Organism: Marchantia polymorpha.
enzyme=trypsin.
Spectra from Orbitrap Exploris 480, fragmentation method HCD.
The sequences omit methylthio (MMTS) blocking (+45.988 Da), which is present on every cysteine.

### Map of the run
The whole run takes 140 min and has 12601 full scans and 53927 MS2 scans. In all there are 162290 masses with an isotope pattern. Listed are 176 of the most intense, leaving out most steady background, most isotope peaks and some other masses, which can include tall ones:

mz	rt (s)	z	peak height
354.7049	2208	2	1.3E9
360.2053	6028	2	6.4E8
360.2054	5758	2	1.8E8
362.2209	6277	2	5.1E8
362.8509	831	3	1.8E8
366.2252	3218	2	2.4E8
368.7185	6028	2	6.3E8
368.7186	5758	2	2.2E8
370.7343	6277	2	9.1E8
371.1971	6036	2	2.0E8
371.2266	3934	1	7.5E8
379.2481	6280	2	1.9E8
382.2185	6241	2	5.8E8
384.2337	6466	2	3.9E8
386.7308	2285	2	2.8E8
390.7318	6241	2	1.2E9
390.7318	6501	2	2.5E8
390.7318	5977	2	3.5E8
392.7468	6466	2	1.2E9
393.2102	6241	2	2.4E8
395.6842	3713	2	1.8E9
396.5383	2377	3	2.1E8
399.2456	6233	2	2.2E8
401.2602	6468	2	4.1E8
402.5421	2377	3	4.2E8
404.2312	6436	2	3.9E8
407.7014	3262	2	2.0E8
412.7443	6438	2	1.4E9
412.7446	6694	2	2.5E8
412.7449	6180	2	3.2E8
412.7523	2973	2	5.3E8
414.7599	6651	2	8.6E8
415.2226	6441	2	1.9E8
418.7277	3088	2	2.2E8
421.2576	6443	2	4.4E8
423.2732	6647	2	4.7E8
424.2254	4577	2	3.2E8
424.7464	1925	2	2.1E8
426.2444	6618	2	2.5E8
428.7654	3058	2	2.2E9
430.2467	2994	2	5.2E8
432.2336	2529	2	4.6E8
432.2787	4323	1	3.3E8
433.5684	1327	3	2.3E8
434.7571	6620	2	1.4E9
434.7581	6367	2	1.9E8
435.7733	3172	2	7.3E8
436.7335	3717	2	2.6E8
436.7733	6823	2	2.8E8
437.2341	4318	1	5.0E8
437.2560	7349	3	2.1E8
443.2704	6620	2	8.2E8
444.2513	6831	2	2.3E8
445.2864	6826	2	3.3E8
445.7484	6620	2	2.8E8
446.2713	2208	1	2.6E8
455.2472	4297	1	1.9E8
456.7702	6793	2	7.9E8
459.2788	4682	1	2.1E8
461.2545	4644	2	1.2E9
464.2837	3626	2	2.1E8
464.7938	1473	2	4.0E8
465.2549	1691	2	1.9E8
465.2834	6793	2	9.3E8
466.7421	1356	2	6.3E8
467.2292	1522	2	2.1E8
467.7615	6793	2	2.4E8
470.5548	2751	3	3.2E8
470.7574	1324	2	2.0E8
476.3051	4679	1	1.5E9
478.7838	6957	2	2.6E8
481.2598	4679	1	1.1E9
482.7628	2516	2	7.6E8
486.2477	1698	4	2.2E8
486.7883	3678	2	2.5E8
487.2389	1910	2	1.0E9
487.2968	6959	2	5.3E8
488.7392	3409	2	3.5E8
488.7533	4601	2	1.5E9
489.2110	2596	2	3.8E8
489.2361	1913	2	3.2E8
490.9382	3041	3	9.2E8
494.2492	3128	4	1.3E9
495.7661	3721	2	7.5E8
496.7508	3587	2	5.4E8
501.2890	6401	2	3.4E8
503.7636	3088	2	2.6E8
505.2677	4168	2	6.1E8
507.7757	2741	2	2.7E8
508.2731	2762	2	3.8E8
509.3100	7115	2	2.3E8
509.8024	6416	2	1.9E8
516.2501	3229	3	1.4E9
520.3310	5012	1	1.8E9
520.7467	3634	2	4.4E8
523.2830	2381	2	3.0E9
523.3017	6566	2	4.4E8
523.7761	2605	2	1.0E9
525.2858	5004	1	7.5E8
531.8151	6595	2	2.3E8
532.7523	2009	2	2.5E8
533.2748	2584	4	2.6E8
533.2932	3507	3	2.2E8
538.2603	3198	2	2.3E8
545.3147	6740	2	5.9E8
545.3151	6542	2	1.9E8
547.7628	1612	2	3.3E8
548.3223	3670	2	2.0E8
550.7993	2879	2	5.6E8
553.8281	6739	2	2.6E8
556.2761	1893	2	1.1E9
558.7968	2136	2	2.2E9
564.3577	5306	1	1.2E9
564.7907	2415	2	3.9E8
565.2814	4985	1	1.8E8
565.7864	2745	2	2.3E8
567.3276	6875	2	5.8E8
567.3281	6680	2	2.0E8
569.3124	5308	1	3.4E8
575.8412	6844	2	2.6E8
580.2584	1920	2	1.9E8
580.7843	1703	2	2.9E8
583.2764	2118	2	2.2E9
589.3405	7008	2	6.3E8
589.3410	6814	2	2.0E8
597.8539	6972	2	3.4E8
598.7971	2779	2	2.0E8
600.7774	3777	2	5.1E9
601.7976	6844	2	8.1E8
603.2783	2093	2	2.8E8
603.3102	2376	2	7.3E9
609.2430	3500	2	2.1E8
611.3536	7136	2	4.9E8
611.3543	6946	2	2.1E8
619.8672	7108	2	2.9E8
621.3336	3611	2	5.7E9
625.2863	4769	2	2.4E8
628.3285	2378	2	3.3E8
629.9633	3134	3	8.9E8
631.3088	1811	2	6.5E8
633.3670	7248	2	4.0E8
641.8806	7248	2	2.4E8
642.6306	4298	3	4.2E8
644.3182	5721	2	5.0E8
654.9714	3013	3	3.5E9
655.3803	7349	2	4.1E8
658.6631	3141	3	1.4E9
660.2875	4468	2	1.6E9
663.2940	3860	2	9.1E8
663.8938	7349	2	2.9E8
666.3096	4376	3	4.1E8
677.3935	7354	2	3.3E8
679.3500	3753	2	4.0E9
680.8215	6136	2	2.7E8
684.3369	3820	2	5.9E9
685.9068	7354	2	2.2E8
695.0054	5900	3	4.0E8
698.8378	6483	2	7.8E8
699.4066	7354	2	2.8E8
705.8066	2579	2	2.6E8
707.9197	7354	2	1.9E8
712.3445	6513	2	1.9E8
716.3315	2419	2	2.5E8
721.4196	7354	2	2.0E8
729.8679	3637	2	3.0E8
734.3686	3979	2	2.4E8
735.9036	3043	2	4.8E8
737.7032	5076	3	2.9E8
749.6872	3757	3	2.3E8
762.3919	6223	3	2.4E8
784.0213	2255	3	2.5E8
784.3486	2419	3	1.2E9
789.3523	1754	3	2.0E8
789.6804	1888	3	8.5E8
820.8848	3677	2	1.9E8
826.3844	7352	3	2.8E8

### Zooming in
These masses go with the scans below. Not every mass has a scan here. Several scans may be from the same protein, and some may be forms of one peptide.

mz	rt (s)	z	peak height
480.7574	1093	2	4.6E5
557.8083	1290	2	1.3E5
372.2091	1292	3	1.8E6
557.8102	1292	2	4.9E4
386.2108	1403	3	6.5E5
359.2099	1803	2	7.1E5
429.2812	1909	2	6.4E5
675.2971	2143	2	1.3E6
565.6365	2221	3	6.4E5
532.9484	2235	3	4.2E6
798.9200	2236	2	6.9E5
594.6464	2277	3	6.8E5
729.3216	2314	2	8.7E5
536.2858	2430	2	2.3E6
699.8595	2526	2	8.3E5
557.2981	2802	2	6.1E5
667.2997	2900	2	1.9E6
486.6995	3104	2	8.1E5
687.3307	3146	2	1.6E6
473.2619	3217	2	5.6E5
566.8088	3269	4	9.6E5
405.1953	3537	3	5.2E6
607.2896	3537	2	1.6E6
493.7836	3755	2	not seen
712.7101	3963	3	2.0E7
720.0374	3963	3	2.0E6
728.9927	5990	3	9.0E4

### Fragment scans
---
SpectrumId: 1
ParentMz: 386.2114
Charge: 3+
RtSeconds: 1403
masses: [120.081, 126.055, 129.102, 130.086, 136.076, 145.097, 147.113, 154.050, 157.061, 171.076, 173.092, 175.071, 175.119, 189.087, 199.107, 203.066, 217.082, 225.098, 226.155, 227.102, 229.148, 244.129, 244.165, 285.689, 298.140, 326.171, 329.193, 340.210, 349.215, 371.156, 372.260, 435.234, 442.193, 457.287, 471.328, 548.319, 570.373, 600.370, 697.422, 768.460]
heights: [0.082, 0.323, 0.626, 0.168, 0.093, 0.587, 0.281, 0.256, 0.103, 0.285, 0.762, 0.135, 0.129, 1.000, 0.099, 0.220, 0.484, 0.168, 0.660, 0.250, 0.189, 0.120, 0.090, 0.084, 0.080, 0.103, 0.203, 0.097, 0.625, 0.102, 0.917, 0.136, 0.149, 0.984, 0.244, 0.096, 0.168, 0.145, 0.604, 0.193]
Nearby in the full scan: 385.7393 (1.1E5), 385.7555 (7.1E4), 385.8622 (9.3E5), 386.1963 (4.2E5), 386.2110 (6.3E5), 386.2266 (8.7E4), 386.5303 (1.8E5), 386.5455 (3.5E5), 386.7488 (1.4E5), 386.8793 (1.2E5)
Fragment ions:
* 147.113 = y1
* 372.260 = y3
* 471.328 = y4
* 600.370 = y5
* 697.422 = y6
* 349.215 = y6++
* 768.460 = y7
* 217.082 = b2
* 129.102 = y1-H2O
* 130.086 = y1-NH3
* 340.210 = y6-H2O++
* 371.156 = b4-H2O
* 442.193 = b5-H2O
* 189.087 = a2
* 145.097 = internal TA-CO
* 173.092 = internal TA
* 199.107 = internal PE-CO
* 226.155 = internal PK
* 227.102 = internal PE
* 244.129 = internal TAA
* 298.140 = internal APE
* 326.171 = internal PEV
Proposed sequence: SETAAPEVPKK, 0.99

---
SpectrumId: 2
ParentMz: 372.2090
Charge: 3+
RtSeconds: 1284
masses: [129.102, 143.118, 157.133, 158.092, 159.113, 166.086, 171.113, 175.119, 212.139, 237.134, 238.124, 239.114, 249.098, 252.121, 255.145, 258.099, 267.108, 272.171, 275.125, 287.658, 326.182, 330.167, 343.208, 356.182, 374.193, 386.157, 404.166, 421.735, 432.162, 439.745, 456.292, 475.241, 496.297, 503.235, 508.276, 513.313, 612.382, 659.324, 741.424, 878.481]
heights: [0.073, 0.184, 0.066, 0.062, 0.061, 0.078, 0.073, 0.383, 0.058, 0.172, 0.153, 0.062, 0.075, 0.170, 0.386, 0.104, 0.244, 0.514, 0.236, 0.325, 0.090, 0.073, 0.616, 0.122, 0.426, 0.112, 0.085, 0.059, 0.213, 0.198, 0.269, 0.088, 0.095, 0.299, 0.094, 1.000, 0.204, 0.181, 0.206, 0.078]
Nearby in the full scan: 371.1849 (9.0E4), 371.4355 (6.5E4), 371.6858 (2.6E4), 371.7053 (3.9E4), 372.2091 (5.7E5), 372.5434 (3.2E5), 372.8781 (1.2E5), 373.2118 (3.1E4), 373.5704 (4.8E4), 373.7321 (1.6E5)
Fragment ions:
* 175.119 = y1
* 272.171 = y2
* 343.208 = y3
* 456.292 = y4
* 513.313 = y5
* 612.382 = y6
* 741.424 = y7
* 878.481 = y8
* 439.745 = y8++
* 508.276 = y9++
* 237.134 = b2
* 374.193 = b3
* 503.235 = b4
* 252.121 = b4++
* 659.324 = b6
* 330.167 = b6++
* 158.092 = y1-NH3
* 255.145 = y2-NH3
* 326.182 = y3-NH3
* 356.182 = b3-H2O
* 475.241 = a4
* 143.118 = internal GL-CO
* 171.113 = internal GL
* 239.114 = internal HE-CO
* 249.098 = internal HE-H2O
* 267.108 = internal HE
* 275.125 = internal HH
* 386.157 = internal HHE-H2O
* 404.166 = internal HHE
Proposed sequence: VHHEVGLAPR, 0.99

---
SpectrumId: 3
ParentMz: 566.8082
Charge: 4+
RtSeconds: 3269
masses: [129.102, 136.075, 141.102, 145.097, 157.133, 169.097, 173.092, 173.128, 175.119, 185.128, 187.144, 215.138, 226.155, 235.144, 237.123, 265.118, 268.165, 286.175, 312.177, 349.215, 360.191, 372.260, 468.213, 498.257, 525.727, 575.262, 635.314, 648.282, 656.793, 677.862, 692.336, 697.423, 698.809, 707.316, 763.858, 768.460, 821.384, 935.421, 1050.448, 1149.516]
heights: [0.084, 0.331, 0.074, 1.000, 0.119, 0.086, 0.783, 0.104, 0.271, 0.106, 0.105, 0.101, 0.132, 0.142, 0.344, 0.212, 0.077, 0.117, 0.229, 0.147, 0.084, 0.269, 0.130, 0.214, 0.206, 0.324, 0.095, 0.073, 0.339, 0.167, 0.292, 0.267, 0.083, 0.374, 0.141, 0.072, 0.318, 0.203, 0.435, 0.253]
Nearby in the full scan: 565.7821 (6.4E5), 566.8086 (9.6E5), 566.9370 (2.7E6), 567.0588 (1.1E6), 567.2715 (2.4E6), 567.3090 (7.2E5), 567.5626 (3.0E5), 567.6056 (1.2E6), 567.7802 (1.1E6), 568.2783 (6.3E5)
Compared with scan 1, the neutral mass is about 1107.59 Da heavier. Shared peaks include scan 1's y3, y6, y6++ and y7.
Fragment ions:
* 372.260 = y3
* 697.423 = y6
* 349.215 = y6++
* 768.460 = y7
* 677.862 = y13++
* 185.128 = b2
* 129.102 = y1-H2O
* 157.133 = a2
Proposed sequence: LAQGISATPAPTSETAAPEVPKK, 0.60
Probable co-eluting peptide: TALTYVDNEGHWHR/3 at m/z 566.94, with b2 173.092, y1 175.119, b3 286.175, y2 312.177, y3 498.257, y4 635.314, y5 692.336, y6 821.384, y7 935.421, y8 1050.448, y9 1149.516

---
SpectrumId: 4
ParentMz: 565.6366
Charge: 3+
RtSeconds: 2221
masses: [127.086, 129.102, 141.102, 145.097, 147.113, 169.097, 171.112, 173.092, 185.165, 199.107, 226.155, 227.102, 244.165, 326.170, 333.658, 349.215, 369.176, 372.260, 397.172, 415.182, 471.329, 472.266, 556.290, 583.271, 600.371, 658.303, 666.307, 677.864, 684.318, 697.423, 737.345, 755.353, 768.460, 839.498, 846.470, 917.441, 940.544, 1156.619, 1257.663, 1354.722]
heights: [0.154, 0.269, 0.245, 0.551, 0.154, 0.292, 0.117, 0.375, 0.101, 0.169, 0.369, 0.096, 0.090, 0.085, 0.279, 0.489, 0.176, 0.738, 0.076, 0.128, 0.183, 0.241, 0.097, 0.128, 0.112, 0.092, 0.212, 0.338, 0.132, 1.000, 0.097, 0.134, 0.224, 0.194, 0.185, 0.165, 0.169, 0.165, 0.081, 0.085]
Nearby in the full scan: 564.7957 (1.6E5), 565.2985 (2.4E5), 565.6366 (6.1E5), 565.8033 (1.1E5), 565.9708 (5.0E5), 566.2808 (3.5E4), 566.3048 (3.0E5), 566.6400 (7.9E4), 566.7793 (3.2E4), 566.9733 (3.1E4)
Against scan 1, this peptide measures about 538.28 Da heavier. Recurring here: that scan's y1, y3, y4, y5, y6, y6++ and y7. Shifted by that mass: that scan's b2 to 755.353 (b8 here).
Fragment ions:
* 147.113 = y1
* 372.260 = y3
* 471.329 = y4
* 600.371 = y5
* 697.423 = y6
* 349.215 = y6++
* 768.460 = y7
* 839.498 = y8
* 940.544 = y9
* 1156.619 = y11
* 1257.663 = y12
* 1354.722 = y13
* 677.864 = y13++
* 173.092 = b2
* 755.353 = b8
* 129.102 = y1-H2O
* 737.345 = b8-H2O
* 145.097 = a2
* 141.102 = internal PA-CO
* 169.097 = internal PA
* 171.112 = internal TP-CO
* 199.107 = internal TP
* 226.155 = internal PK
* 227.102 = internal PE
* 326.170 = internal PEV
* 369.176 = internal AAPE
* 415.182 = internal PTSE
* 583.271 = internal PAPTSE
Proposed sequence: ATPAPTSETAAPEVPKK, 0.99

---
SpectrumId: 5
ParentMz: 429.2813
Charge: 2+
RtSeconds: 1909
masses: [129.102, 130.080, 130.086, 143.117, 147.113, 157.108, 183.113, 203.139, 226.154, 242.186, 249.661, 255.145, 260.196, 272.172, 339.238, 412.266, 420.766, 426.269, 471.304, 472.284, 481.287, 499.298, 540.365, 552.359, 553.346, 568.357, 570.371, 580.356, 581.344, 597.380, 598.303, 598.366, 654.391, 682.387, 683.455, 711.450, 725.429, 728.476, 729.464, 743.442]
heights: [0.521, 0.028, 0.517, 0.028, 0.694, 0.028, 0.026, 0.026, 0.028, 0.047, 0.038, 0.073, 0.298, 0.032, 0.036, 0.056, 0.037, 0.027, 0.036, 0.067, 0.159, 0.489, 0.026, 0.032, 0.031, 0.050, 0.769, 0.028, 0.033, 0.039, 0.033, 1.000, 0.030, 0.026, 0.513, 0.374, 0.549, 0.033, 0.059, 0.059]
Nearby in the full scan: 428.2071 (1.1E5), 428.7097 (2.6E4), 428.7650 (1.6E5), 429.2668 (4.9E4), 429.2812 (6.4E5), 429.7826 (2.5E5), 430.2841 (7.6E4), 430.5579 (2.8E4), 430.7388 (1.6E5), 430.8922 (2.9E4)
Fragment ions:
* 147.113 = y1
* 260.196 = y2
* 412.266 = b4
* 499.298 = b5
* 598.366 = b6
* 711.450 = b7
* 129.102 = y1-H2O
* 130.086 = y1-NH3
* 242.186 = y2-H2O
* 481.287 = b5-H2O
* 580.356 = b6-H2O
* 581.344 = b6-NH3
* 471.304 = a5
* 570.371 = a6
* 683.455 = a7
* 420.766 = precursor-NH3++
Proposed sequence: RLAASVLK, 0.95

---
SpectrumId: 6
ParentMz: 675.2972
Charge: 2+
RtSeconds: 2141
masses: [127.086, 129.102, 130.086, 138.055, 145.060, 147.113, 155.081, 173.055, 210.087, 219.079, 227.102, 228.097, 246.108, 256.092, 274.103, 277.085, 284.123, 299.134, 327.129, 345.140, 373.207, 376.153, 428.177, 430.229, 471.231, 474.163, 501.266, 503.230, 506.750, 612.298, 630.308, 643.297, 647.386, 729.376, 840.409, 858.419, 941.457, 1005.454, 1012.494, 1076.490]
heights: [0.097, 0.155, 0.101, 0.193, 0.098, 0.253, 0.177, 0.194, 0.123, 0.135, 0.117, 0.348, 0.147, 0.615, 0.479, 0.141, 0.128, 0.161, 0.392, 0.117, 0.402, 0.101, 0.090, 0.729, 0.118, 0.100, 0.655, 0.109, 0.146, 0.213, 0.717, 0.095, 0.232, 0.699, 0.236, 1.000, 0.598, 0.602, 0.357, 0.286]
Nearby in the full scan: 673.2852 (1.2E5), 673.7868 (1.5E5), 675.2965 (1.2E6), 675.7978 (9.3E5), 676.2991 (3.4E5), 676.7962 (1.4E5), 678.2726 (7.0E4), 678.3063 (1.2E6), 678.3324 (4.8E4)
Fragment ions:
* 147.113 = y1
* 373.207 = y3
* 430.229 = y4
* 501.266 = y5
* 630.308 = y6
* 729.376 = y7
* 858.419 = y8
* 1005.454 = y9
* 503.230 = y9++
* 1076.490 = y10
* 173.055 = b2
* 274.103 = b3
* 345.140 = b4
* 129.102 = y1-H2O
* 130.086 = y1-NH3
* 612.298 = y6-H2O
* 840.409 = y8-H2O
* 941.457 = y9-CH4SO
* 471.231 = y9-CH4SO++
* 1012.494 = y10-CH4SO
* 256.092 = b3-H2O
* 327.129 = b4-H2O
* 428.177 = b5-CH4SO
* 474.163 = b5-H2O
* 145.060 = a2
* 246.108 = a3
* 643.297 = precursor-CH4SO++
* 127.086 = internal GP-CO
* 155.081 = internal GP
* 219.079 = internal AM[+15.9949]
* 227.102 = internal PE
* 277.085 = internal M[+15.9949]E
* 284.123 = internal GPE
* 376.153 = internal M[+15.9949]EV
Proposed sequence: DGTAM[+15.9949]EVEAGPEK, 0.99

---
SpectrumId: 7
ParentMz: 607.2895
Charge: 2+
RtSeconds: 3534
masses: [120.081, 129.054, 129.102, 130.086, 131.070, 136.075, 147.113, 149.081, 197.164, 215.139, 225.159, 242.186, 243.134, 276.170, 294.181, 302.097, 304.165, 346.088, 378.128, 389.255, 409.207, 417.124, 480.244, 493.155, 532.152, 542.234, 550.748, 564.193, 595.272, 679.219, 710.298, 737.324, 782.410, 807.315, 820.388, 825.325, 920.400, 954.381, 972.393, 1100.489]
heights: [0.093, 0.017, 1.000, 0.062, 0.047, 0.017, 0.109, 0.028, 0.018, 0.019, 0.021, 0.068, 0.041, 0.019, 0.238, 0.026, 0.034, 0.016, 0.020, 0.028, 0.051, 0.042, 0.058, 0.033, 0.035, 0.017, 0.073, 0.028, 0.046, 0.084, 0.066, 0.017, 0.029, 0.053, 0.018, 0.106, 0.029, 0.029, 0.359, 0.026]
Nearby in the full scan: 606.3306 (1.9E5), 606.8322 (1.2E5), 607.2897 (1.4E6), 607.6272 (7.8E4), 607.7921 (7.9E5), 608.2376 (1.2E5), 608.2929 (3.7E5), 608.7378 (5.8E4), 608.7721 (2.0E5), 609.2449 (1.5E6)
Fragment ions:
* 147.113 = y1
* 294.181 = y2
* 409.207 = y3
* 480.244 = y4
* 595.272 = y5
* 710.298 = y6
* 825.325 = y7
* 972.393 = y8
* 1100.489 = y9
* 550.748 = y9++
* 242.186 = b2
* 389.255 = b3
* 920.400 = b8
* 129.102 = y1-H2O
* 130.086 = y1-NH3
* 276.170 = y2-H2O
* 807.315 = y7-H2O
* 954.381 = y8-H2O
* 542.234 = y9-NH3++
* 225.159 = b2-NH3
* 302.097 = internal DDA
* 346.088 = internal DDD
* 378.128 = internal FDD
* 417.124 = internal DDDA
* 493.155 = internal FDDD
* 120.081 = immonium F
Proposed sequence: LKFDDDADFK, 0.99

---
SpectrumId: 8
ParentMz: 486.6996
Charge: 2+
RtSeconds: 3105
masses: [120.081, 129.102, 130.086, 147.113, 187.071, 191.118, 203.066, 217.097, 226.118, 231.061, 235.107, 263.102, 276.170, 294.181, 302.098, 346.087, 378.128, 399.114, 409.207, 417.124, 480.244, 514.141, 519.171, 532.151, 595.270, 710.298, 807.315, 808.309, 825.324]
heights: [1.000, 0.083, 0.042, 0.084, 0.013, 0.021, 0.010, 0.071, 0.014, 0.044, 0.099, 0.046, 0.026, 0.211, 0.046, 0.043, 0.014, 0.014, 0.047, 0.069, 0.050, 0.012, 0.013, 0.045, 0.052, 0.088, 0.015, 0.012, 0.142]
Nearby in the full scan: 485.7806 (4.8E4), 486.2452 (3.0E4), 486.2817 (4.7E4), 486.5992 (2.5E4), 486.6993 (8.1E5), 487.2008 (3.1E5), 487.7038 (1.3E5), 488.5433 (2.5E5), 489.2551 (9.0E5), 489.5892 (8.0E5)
Against scan 7, the neutral mass is about 241.18 Da lighter. The peaks in common include that scan's y1, y2, y3, y4, y5, y6 and y7.
Fragment ions:
* 147.113 = y1
* 294.181 = y2
* 409.207 = y3
* 480.244 = y4
* 595.270 = y5
* 710.298 = y6
* 825.324 = y7
* 263.102 = b2
* 378.128 = b3
* 129.102 = y1-H2O
* 130.086 = y1-NH3
* 276.170 = y2-H2O
* 807.315 = y7-H2O
* 235.107 = a2
* 187.071 = internal DA
* 203.066 = internal DD-CO
* 231.061 = internal DD
* 302.098 = internal DDA
* 346.087 = internal DDD
* 417.124 = internal DDDA
* 120.081 = immonium F
Proposed sequence: FDDDADFK, 0.99

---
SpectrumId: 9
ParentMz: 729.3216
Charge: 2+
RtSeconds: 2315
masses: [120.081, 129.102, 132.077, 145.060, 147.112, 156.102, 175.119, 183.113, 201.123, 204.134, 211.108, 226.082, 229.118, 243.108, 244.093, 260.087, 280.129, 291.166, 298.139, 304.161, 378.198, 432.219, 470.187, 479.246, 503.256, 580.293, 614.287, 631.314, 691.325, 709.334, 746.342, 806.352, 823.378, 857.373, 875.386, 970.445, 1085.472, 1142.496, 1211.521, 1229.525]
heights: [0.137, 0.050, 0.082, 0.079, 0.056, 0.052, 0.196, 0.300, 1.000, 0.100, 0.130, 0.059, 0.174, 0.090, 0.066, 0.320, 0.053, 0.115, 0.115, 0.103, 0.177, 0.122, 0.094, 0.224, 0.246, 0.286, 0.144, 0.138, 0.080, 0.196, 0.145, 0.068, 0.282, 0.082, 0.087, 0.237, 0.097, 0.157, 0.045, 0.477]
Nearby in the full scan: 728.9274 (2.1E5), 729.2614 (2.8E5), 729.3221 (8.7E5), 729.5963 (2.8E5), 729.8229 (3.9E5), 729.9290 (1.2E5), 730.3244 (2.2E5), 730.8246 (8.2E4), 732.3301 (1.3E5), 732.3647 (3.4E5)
Fragment ions:
* 147.112 = y1
* 204.134 = y2
* 291.166 = y3
* 378.198 = y4
* 479.246 = y5
* 580.293 = y6
* 709.334 = y7
* 823.378 = y8
* 970.445 = y9
* 1085.472 = y10
* 1142.496 = y11
* 1229.525 = y12
* 229.118 = b2
* 129.102 = y1-H2O
* 691.325 = y7-H2O
* 806.352 = y8-NH3
* 1211.521 = y12-H2O
* 211.108 = b2-H2O
* 298.139 = b3-H2O
* 470.187 = b5-H2O
* 201.123 = a2
* 145.060 = internal SG
* 226.082 = internal NE-H2O
* 244.093 = internal NE
* 260.087 = internal SGD
* 120.081 = immonium F
Proposed sequence: EVSGDFNETTSSGK, 0.99

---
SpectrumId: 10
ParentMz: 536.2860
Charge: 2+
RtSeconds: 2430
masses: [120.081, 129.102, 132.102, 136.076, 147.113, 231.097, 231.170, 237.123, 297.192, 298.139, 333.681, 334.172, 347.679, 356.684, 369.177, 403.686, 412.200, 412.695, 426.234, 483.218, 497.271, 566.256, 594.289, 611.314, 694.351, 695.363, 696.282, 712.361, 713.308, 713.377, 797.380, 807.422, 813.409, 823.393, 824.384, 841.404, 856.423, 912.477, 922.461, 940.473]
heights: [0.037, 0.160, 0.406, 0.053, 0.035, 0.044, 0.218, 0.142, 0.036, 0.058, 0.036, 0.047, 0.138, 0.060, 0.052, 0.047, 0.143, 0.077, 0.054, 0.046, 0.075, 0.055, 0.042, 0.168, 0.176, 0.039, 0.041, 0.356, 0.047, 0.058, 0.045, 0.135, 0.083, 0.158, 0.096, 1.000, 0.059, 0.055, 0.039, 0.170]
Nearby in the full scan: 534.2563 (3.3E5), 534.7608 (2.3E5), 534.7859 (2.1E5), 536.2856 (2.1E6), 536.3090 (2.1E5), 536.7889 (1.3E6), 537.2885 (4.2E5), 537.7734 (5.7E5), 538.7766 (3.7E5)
Fragment ions:
* 132.102 = y1
* 231.170 = y2
* 297.192 = b3
* 426.234 = b4
* 497.271 = b5
* 611.314 = b6
* 712.361 = b7
* 356.684 = b7++
* 841.404 = b8
* 940.473 = b9
* 594.289 = b6-NH3
* 694.351 = b7-H2O
* 347.679 = b7-H2O++
* 823.393 = b8-H2O
* 824.384 = b8-NH3
* 412.200 = b8-H2O++
* 412.695 = b8-NH3++
* 922.461 = b9-H2O
* 813.409 = a8
* 912.477 = a9
* 231.097 = internal TE
* 298.139 = internal PAE
* 369.177 = internal PAEA
* 483.218 = internal PAEAN
Proposed sequence: KPAEANTEVL, 0.99

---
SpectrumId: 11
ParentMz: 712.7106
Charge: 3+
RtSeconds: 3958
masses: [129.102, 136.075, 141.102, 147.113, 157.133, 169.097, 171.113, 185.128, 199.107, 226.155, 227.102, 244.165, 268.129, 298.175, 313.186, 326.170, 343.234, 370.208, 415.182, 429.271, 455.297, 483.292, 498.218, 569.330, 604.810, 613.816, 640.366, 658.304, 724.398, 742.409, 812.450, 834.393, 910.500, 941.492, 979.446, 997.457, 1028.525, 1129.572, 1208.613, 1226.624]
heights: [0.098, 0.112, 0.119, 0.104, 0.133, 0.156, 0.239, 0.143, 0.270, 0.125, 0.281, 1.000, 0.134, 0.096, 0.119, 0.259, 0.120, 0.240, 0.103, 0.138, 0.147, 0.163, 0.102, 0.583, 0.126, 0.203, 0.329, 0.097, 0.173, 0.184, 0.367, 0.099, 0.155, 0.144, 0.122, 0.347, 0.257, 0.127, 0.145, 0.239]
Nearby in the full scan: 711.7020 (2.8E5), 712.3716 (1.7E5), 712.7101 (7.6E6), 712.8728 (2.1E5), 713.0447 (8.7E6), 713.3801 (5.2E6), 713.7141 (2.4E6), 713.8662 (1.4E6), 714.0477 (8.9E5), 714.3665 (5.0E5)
Fragment ions:
* 147.113 = y1
* 244.165 = y2
* 343.234 = y3
* 569.330 = y5
* 640.366 = y6
* 812.450 = y8
* 941.492 = y9
* 1028.525 = y10
* 1129.572 = y11
* 1226.624 = y12
* 613.816 = y12++
* 185.128 = b2
* 313.186 = b3
* 370.208 = b4
* 483.292 = b5
* 742.409 = b8
* 910.500 = b10
* 129.102 = y1-H2O
* 226.155 = y2-H2O
* 1208.613 = y12-H2O
* 604.810 = y12-H2O++
* 724.398 = b8-H2O
* 157.133 = a2
* 455.297 = a5
* 141.102 = internal PA-CO
* 169.097 = internal PA
* 171.113 = internal GI
* 199.107 = internal TP
* 227.102 = internal PE
* 326.170 = internal PEV
* 415.182 = internal PTSE
Proposed sequence: LAQGISATPAPTSETAAPEVPK, 0.99

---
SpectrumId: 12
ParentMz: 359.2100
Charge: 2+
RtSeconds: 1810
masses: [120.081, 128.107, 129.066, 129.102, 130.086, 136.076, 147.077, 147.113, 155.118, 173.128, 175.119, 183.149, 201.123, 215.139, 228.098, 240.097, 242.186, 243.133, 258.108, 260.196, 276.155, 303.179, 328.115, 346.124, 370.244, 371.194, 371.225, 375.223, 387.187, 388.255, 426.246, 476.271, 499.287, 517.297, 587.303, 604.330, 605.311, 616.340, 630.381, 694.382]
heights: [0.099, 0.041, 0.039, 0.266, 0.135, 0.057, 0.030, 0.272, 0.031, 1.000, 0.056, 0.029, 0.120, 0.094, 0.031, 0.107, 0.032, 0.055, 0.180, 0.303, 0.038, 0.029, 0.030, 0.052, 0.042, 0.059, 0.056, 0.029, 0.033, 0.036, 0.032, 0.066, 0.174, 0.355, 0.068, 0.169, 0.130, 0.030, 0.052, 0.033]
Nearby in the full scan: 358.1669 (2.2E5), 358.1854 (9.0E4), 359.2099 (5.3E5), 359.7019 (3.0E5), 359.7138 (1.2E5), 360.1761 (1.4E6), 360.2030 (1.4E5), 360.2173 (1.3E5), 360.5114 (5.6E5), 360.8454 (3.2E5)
Fragment ions:
* 147.113 = y1
* 260.196 = y2
* 388.255 = y4
* 517.297 = y5
* 630.381 = y6
* 201.123 = b2
* 387.187 = b4
* 129.102 = y1-H2O
* 130.086 = y1-NH3
* 242.186 = y2-H2O
* 370.244 = y4-H2O
* 371.225 = y4-NH3
* 499.287 = y5-H2O
* 173.128 = a2
* 129.066 = internal GA
* 215.139 = internal LE-CO
* 240.097 = internal EGA-H2O
* 243.133 = internal LE
* 258.108 = internal EGA
* 371.194 = internal LEGA
Proposed sequence: SLEGAIK, 0.95

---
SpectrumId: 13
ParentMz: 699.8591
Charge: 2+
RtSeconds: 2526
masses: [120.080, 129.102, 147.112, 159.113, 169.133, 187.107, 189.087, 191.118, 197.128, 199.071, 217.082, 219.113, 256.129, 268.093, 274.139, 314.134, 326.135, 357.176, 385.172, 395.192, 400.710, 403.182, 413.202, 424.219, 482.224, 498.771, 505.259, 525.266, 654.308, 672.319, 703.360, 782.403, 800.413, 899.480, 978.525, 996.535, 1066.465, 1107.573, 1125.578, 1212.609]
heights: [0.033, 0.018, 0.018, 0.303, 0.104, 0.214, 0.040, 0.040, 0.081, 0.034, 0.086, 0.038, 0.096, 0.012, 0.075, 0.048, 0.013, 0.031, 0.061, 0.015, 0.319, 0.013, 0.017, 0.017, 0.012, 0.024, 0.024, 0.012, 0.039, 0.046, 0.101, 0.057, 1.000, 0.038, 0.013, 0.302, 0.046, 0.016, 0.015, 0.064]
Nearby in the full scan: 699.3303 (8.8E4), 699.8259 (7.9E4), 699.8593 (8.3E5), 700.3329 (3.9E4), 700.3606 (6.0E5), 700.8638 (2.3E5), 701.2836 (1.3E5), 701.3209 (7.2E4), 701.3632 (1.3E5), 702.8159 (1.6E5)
Fragment ions:
* 147.112 = y1
* 505.259 = y5
* 703.360 = y7
* 800.413 = y8
* 400.710 = y8++
* 899.480 = y9
* 996.535 = y10
* 498.771 = y10++
* 1125.578 = y11
* 1212.609 = y12
* 187.107 = b2
* 274.139 = b3
* 403.182 = b4
* 129.102 = y1-H2O
* 782.403 = y8-H2O
* 978.525 = y10-H2O
* 1107.573 = y11-H2O
* 256.129 = b3-H2O
* 385.172 = b4-H2O
* 482.224 = b5-H2O
* 159.113 = a2
* 169.133 = internal PV-CO
* 189.087 = internal SE-CO
* 197.128 = internal PV
* 199.071 = internal SE-H2O
* 217.082 = internal SE
* 314.134 = internal SEP
* 413.202 = internal VSEP
* 424.219 = internal PPTGA
* 525.266 = internal PPTGAT
Proposed sequence: SVSEPVPPTGATEK, 0.99

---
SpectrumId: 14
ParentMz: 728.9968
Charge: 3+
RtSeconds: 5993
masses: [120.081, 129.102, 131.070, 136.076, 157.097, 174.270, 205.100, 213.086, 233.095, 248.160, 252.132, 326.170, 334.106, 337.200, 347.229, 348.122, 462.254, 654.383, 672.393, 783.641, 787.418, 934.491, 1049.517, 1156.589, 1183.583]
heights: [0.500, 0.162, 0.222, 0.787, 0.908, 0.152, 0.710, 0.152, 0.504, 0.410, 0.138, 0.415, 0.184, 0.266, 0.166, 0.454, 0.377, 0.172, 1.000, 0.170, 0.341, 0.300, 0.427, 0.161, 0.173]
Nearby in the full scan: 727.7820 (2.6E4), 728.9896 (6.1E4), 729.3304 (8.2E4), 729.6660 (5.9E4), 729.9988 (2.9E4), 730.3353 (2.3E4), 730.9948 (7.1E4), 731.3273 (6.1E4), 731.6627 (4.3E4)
Fragment ions:
* 248.160 = y2
* 347.229 = y3
* 462.254 = y4
* 672.393 = y6
* 787.418 = y7
* 934.491 = y8
* 1049.517 = y9
* 233.095 = b2
* 348.122 = b3
* 129.102 = y1-H2O
* 654.383 = y6-H2O
* 205.100 = a2
* 213.086 = internal DP
* 326.170 = internal DPL
* 120.081 = immonium F
* 136.076 = immonium Y
Proposed sequence: TMDPATQNNYDFDPLDVTK, 0.99

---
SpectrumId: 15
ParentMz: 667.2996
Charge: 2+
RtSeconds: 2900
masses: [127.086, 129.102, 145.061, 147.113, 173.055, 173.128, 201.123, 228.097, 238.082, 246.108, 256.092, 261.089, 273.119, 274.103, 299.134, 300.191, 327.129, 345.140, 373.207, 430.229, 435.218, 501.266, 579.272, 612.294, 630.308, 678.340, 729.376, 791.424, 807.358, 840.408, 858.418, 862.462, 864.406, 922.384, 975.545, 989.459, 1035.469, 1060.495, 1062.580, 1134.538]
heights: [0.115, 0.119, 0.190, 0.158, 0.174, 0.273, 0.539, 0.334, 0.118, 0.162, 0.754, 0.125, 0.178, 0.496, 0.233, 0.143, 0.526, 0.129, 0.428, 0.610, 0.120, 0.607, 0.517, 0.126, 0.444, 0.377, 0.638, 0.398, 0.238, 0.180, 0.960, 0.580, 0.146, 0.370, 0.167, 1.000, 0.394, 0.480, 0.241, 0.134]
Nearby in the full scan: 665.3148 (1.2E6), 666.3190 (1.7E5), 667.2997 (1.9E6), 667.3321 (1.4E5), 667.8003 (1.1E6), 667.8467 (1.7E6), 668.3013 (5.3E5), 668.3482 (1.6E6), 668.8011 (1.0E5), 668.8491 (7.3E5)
Compared with scan 6, this peptide measures about 16.00 Da lighter. Recurring here: that scan's b4, y1, y3, y4, y5, y6, y7 and y8. Moved by the same mass: that scan's y9 to 989.459, y10 to 1060.495.
Fragment ions:
* 147.113 = y1
* 373.207 = y3
* 430.229 = y4
* 501.266 = y5
* 630.308 = y6
* 729.376 = y7
* 858.418 = y8
* 989.459 = y9
* 1060.495 = y10
* 173.055 = b2
* 274.103 = b3
* 345.140 = b4
* 129.102 = y1-H2O
* 612.294 = y6-H2O
* 840.408 = y8-H2O
* 256.092 = b3-H2O
* 327.129 = b4-H2O
* 145.061 = a2
* 246.108 = a3
* 261.089 = internal ME
Proposed sequence: DGTAMEVEAGPEK, 0.99
Probable co-eluting peptide: SGQSLALVGSSGSGK/2 at m/z 667.85, with b3 273.119, y5 435.218, y7 579.272, y8 678.340, y9 791.424, y10 862.462, y11 975.545, y12 1062.580

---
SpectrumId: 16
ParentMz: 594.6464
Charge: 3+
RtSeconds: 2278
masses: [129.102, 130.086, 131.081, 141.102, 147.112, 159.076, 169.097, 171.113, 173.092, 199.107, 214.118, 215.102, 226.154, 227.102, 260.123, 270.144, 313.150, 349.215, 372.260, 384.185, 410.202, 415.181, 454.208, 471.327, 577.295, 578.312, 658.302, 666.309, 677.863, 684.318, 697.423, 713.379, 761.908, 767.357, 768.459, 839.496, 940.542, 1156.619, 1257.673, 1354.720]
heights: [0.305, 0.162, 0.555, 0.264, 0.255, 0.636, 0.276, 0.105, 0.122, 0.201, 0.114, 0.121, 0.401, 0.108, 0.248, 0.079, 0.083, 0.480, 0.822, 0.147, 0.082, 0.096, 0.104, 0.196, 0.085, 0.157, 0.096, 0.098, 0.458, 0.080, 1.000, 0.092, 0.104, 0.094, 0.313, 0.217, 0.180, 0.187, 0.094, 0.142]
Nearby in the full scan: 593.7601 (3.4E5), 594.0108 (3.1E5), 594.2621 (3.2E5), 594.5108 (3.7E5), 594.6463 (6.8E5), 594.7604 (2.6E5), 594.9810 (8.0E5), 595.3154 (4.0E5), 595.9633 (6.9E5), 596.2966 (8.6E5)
Relative to scan 4, this peptide measures about 87.03 Da heavier. Recurring here: scan 4's y6++, y7, y8, y9, y11, y12, y13 and y13++. Moved by the same mass: that scan's b2 to 260.123 (b3 here).
Fragment ions:
* 147.112 = y1
* 372.260 = y3
* 471.327 = y4
* 697.423 = y6
* 349.215 = y6++
* 768.459 = y7
* 839.496 = y8
* 940.542 = y9
* 1156.619 = y11
* 1257.673 = y12
* 1354.720 = y13
* 677.863 = y13++
* 713.379 = y14++
* 761.908 = y15++
* 159.076 = b2
* 260.123 = b3
* 129.102 = y1-H2O
* 130.086 = y1-NH3
* 410.202 = b5-H2O
* 131.081 = a2
* 141.102 = internal PA-CO
* 169.097 = internal PA
* 171.113 = internal TP-CO
* 173.092 = internal AT
* 199.107 = internal TP
* 226.154 = internal PK
* 227.102 = internal PE
* 270.144 = internal ATP
* 415.181 = internal PTSE
Proposed sequence: SATPAPTSETAAPEVPKK, 0.99

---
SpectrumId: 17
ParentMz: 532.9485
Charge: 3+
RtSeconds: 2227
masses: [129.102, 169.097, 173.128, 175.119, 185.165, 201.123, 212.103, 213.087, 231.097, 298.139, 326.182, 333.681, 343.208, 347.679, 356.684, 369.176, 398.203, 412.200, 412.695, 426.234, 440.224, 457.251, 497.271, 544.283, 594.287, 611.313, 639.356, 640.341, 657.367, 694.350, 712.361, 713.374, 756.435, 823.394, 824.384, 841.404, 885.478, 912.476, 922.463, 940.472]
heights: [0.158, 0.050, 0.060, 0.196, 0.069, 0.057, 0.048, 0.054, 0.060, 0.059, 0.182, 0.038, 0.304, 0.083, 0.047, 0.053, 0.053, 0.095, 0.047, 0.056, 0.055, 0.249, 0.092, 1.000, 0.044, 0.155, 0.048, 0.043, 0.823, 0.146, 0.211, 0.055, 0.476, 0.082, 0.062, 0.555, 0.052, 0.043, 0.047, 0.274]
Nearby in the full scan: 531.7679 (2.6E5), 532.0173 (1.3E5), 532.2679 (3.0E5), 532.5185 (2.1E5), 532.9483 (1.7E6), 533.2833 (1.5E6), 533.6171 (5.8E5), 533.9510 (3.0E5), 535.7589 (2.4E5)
Against scan 10, this peptide measures about 525.27 Da heavier. Recurring here: scan 10's b4, b5, b6, b7, b7++, b8 and b9. Shifted by that mass: that scan's y1 to 657.367 (y6 here), y2 to 756.435 (y7 here).
Fragment ions:
* 175.119 = y1
* 343.208 = y3
* 457.251 = y4
* 544.283 = y5
* 657.367 = y6
* 756.435 = y7
* 885.478 = y8
* 426.234 = b4
* 497.271 = b5
* 611.313 = b6
* 712.361 = b7
* 356.684 = b7++
* 841.404 = b8
* 940.472 = b9
* 326.182 = y3-NH3
* 440.224 = y4-NH3
* 639.356 = y6-H2O
* 640.341 = y6-NH3
* 594.287 = b6-NH3
* 694.350 = b7-H2O
* 347.679 = b7-H2O++
* 823.394 = b8-H2O
* 824.384 = b8-NH3
* 412.200 = b8-H2O++
* 412.695 = b8-NH3++
* 922.463 = b9-H2O
* 912.476 = a9
* 169.097 = internal PA
* 173.128 = internal LS-CO
* 201.123 = internal LS
* 212.103 = internal NP
* 213.087 = internal TE-H2O
* 231.097 = internal TE
* 298.139 = internal PAE
* 369.176 = internal PAEA
Proposed sequence: KPAEANTEVLSNPAR, 0.99

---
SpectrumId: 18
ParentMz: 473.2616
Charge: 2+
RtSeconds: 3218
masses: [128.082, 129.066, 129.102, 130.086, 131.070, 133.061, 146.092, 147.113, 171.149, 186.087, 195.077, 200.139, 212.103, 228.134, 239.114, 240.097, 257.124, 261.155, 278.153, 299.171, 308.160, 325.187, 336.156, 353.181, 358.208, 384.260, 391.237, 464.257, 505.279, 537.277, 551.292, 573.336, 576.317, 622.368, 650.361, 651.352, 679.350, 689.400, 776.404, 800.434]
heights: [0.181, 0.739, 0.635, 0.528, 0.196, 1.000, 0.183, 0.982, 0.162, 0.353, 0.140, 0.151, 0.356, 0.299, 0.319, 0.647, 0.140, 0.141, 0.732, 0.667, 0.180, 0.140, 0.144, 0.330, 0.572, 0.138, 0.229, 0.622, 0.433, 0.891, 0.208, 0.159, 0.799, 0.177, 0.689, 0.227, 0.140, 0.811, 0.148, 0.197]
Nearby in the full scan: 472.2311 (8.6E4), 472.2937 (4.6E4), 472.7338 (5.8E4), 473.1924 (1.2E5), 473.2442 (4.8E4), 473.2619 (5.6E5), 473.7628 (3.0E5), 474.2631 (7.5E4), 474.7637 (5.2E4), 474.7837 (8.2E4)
Fragment ions:
* 147.113 = y1
* 278.153 = y2
* 391.237 = y3
* 505.279 = y4
* 576.317 = y5
* 689.400 = y6
* 257.124 = b2
* 129.102 = y1-H2O
* 130.086 = y1-NH3
* 800.434 = y7-NH3
* 239.114 = b2-H2O
* 240.097 = b2-NH3
* 353.181 = b3-NH3
* 537.277 = b5-H2O
* 650.361 = b6-H2O
* 464.257 = precursor-H2O++
* 186.087 = internal AN
* 200.139 = internal NL-CO
* 228.134 = internal NL
* 299.171 = internal LAN
Proposed sequence: QQLANLMK, 0.99

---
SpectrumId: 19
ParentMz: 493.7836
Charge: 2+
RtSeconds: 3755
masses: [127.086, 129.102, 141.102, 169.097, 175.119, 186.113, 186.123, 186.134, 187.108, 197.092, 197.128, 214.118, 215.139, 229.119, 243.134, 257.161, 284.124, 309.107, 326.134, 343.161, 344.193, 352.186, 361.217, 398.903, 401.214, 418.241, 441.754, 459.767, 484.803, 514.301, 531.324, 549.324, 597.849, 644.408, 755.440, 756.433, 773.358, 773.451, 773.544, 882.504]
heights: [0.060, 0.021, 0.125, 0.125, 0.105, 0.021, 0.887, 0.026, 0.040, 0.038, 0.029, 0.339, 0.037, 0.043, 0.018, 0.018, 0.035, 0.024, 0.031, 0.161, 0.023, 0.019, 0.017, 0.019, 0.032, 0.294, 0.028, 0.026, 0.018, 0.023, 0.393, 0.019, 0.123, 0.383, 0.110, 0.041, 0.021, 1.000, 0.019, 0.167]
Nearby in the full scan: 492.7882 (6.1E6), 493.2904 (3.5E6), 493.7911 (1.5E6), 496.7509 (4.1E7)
Fragment ions:
* 175.119 = y1
* 361.217 = y3
* 418.241 = y4
* 531.324 = y5
* 644.408 = y6
* 773.451 = y7
* 214.118 = b2
* 343.161 = b3
* 257.161 = y2-NH3
* 344.193 = y3-NH3
* 401.214 = y4-NH3
* 514.301 = y5-NH3
* 755.440 = y7-H2O
* 197.092 = b2-NH3
* 326.134 = b3-NH3
* 186.123 = a2
* 169.097 = internal SV-H2O
* 187.108 = internal SV
* 215.139 = internal EI-CO
* 229.119 = internal VE
* 243.134 = internal EI
Proposed sequence: NVEILGSVR, 0.99

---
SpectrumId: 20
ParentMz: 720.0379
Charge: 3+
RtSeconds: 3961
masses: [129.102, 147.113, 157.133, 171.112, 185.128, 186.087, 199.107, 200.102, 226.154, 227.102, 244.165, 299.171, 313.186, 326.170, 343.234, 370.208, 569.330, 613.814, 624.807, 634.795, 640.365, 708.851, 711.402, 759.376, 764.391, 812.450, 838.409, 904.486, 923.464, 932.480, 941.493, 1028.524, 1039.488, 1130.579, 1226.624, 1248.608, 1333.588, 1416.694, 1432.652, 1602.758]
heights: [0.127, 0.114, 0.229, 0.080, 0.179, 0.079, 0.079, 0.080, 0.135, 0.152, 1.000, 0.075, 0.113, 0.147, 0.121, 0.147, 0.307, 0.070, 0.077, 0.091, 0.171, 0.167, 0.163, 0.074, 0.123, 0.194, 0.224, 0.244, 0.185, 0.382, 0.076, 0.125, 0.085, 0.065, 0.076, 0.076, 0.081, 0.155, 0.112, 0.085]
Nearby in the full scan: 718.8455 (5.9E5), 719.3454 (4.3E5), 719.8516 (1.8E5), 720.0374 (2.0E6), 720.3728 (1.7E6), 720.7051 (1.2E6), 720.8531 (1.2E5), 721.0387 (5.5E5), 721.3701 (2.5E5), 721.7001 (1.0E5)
Fragment ions: no ion series assigned
Proposed sequence: no confident match

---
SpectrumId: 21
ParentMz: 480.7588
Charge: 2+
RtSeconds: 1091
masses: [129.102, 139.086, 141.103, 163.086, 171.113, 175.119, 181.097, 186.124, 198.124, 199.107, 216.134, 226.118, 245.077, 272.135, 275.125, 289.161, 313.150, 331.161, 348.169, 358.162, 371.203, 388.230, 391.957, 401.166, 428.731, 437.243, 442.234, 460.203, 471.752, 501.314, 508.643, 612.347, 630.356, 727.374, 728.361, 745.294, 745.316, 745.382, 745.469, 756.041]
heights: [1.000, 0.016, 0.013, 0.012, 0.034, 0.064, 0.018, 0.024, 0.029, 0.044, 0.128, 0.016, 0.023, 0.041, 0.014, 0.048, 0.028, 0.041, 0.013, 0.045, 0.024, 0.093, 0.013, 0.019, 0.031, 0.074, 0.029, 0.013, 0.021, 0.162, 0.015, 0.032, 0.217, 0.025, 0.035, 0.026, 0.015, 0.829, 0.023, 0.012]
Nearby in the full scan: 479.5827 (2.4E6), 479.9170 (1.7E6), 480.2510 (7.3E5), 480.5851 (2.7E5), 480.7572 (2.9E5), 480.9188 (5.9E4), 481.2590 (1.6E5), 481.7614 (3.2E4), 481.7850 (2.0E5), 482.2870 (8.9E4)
Fragment ions:
* 175.119 = y1
* 289.161 = y2
* 388.230 = y3
* 501.314 = y4
* 630.356 = y5
* 745.382 = y6
* 437.243 = y7++
* 216.134 = b2
* 331.161 = b3
* 460.203 = b4
* 272.135 = y2-NH3
* 371.203 = y3-NH3
* 612.347 = y5-H2O
* 727.374 = y6-H2O
* 728.361 = y6-NH3
* 428.731 = y7-NH3++
* 198.124 = b2-H2O
* 199.107 = b2-NH3
* 313.150 = b3-H2O
* 471.752 = precursor-H2O++
* 245.077 = internal DE
* 358.162 = internal DEL
Proposed sequence: SKDELVNR, 0.99

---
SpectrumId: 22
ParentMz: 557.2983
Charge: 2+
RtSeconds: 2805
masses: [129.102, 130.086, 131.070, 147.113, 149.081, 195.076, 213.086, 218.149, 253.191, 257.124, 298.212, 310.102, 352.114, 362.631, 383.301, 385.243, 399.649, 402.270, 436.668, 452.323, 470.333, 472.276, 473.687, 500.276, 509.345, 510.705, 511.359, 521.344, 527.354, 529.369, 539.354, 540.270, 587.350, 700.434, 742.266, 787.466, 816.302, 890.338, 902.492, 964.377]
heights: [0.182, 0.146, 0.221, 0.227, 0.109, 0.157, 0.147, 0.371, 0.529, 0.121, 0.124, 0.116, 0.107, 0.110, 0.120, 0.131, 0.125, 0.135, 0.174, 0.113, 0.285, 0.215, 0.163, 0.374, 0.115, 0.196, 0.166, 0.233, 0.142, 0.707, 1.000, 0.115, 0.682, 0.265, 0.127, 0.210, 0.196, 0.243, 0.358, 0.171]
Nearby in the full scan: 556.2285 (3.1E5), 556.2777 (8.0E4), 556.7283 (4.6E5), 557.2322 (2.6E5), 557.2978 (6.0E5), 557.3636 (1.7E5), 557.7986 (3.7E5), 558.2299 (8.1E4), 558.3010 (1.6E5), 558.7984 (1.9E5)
Fragment ions:
* 147.113 = y1
* 218.149 = y2
* 402.270 = y4
* 587.350 = y6
* 700.434 = y7
* 787.466 = y8
* 902.492 = y9
* 500.276 = y10++
* 129.102 = y1-H2O
* 130.086 = y1-NH3
* 385.243 = y4-NH3
* 195.076 = b2-NH3
* 310.102 = b3-NH3
* 257.124 = internal GQA
Proposed sequence: NPN[+0.9840]SIGQAIAK, 0.99

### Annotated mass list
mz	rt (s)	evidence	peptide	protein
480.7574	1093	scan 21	SKDELVNR	arginine--tRNA ligase (A0A176W4C6)
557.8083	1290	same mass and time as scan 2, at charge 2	VHHEVGLAPR	26S proteasome non-ATPase regulatory subunit 1 homolog (A0A176VH78)
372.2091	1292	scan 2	VHHEVGLAPR	26S proteasome non-ATPase regulatory subunit 1 homolog (A0A176VH78)
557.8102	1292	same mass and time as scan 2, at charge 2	VHHEVGLAPR	26S proteasome non-ATPase regulatory subunit 1 homolog (A0A176VH78)
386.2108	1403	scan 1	SETAAPEVPKK	Ribosomal protein L19 (A0A176W4P0)
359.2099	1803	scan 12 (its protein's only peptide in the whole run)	SLEGAIK	Minichromosome loss protein Mcl1 middle region domain-containing protein (A0AAF6B808) (rests on one peptide)
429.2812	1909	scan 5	RLAASVLK	Ribosomal protein L19 (A0A176W4P0)
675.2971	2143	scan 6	DGTAM[+15.9949]EVEAGPEK	26S proteasome non-ATPase regulatory subunit 1 homolog (A0A176VH78)
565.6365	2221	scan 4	ATPAPTSETAAPEVPKK	Ribosomal protein L19 (A0A176W4P0)
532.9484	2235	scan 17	KPAEANTEVLSNPAR	26S proteasome non-ATPase regulatory subunit 1 homolog (A0A176VH78)
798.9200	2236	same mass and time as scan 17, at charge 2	KPAEANTEVLSNPAR	26S proteasome non-ATPase regulatory subunit 1 homolog (A0A176VH78)
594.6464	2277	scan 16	SATPAPTSETAAPEVPKK	Ribosomal protein L19 (A0A176W4P0)
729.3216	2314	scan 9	EVSGDFNETTSSGK	26S proteasome non-ATPase regulatory subunit 1 homolog (A0A176VH78)
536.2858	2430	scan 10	KPAEANTEVL	26S proteasome non-ATPase regulatory subunit 1 homolog (A0A176VH78)
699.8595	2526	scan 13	SVSEPVPPTGATEK	arginine--tRNA ligase (A0A176W4C6)
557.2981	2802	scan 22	NPN[+0.9840]SIGQAIAK	arginine--tRNA ligase (A0A176W4C6)
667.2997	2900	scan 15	DGTAMEVEAGPEK	26S proteasome non-ATPase regulatory subunit 1 homolog (A0A176VH78)
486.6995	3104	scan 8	FDDDADFK	arginine--tRNA ligase (A0A176W4C6)
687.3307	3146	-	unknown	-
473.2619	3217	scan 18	QQLANLMK	arginine--tRNA ligase (A0A176W4C6)
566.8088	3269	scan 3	LAQGISATPAPTSETAAPEVPKK (uncertain)	Ribosomal protein L19 (A0A176W4P0), if the peptide is right
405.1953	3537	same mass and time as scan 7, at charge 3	LKFDDDADFK	arginine--tRNA ligase (A0A176W4C6)
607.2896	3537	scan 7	LKFDDDADFK	arginine--tRNA ligase (A0A176W4C6)
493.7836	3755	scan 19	NVEILGSVR	arginine--tRNA ligase (A0A176W4C6)
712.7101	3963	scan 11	LAQGISATPAPTSETAAPEVPK	Ribosomal protein L19 (A0A176W4P0)
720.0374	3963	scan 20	unknown	-
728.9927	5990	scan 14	TMDPATQNNYDFDPLDVTK	Catalase (A0A176WER9)

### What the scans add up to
- Scans 1, 4, 5, 11 and 16: 5 peptides of Ribosomal protein L19 (AXG93_1062s1260, A0A176W4P0). These scans cover residues 9-16 and 181-203 of its 206 residues. Scan 3 may belong here too.
- Scans 2, 6, 9, 10, 15 and 17: 5 peptides of 26S proteasome non-ATPase regulatory subunit 1 homolog (AXG93_2458s1040, A0A176VH78). These scans cover residues 10-19 and 976-1017 of its 1105 residues.
- Scans 7, 8, 13, 18, 19, 21 and 22: 7 peptides of arginine--tRNA ligase (AXG93_3459s1170, A0A176W4C6). These scans cover residues 81-111, 160-170, 307-316 and 504-511 of its 680 residues.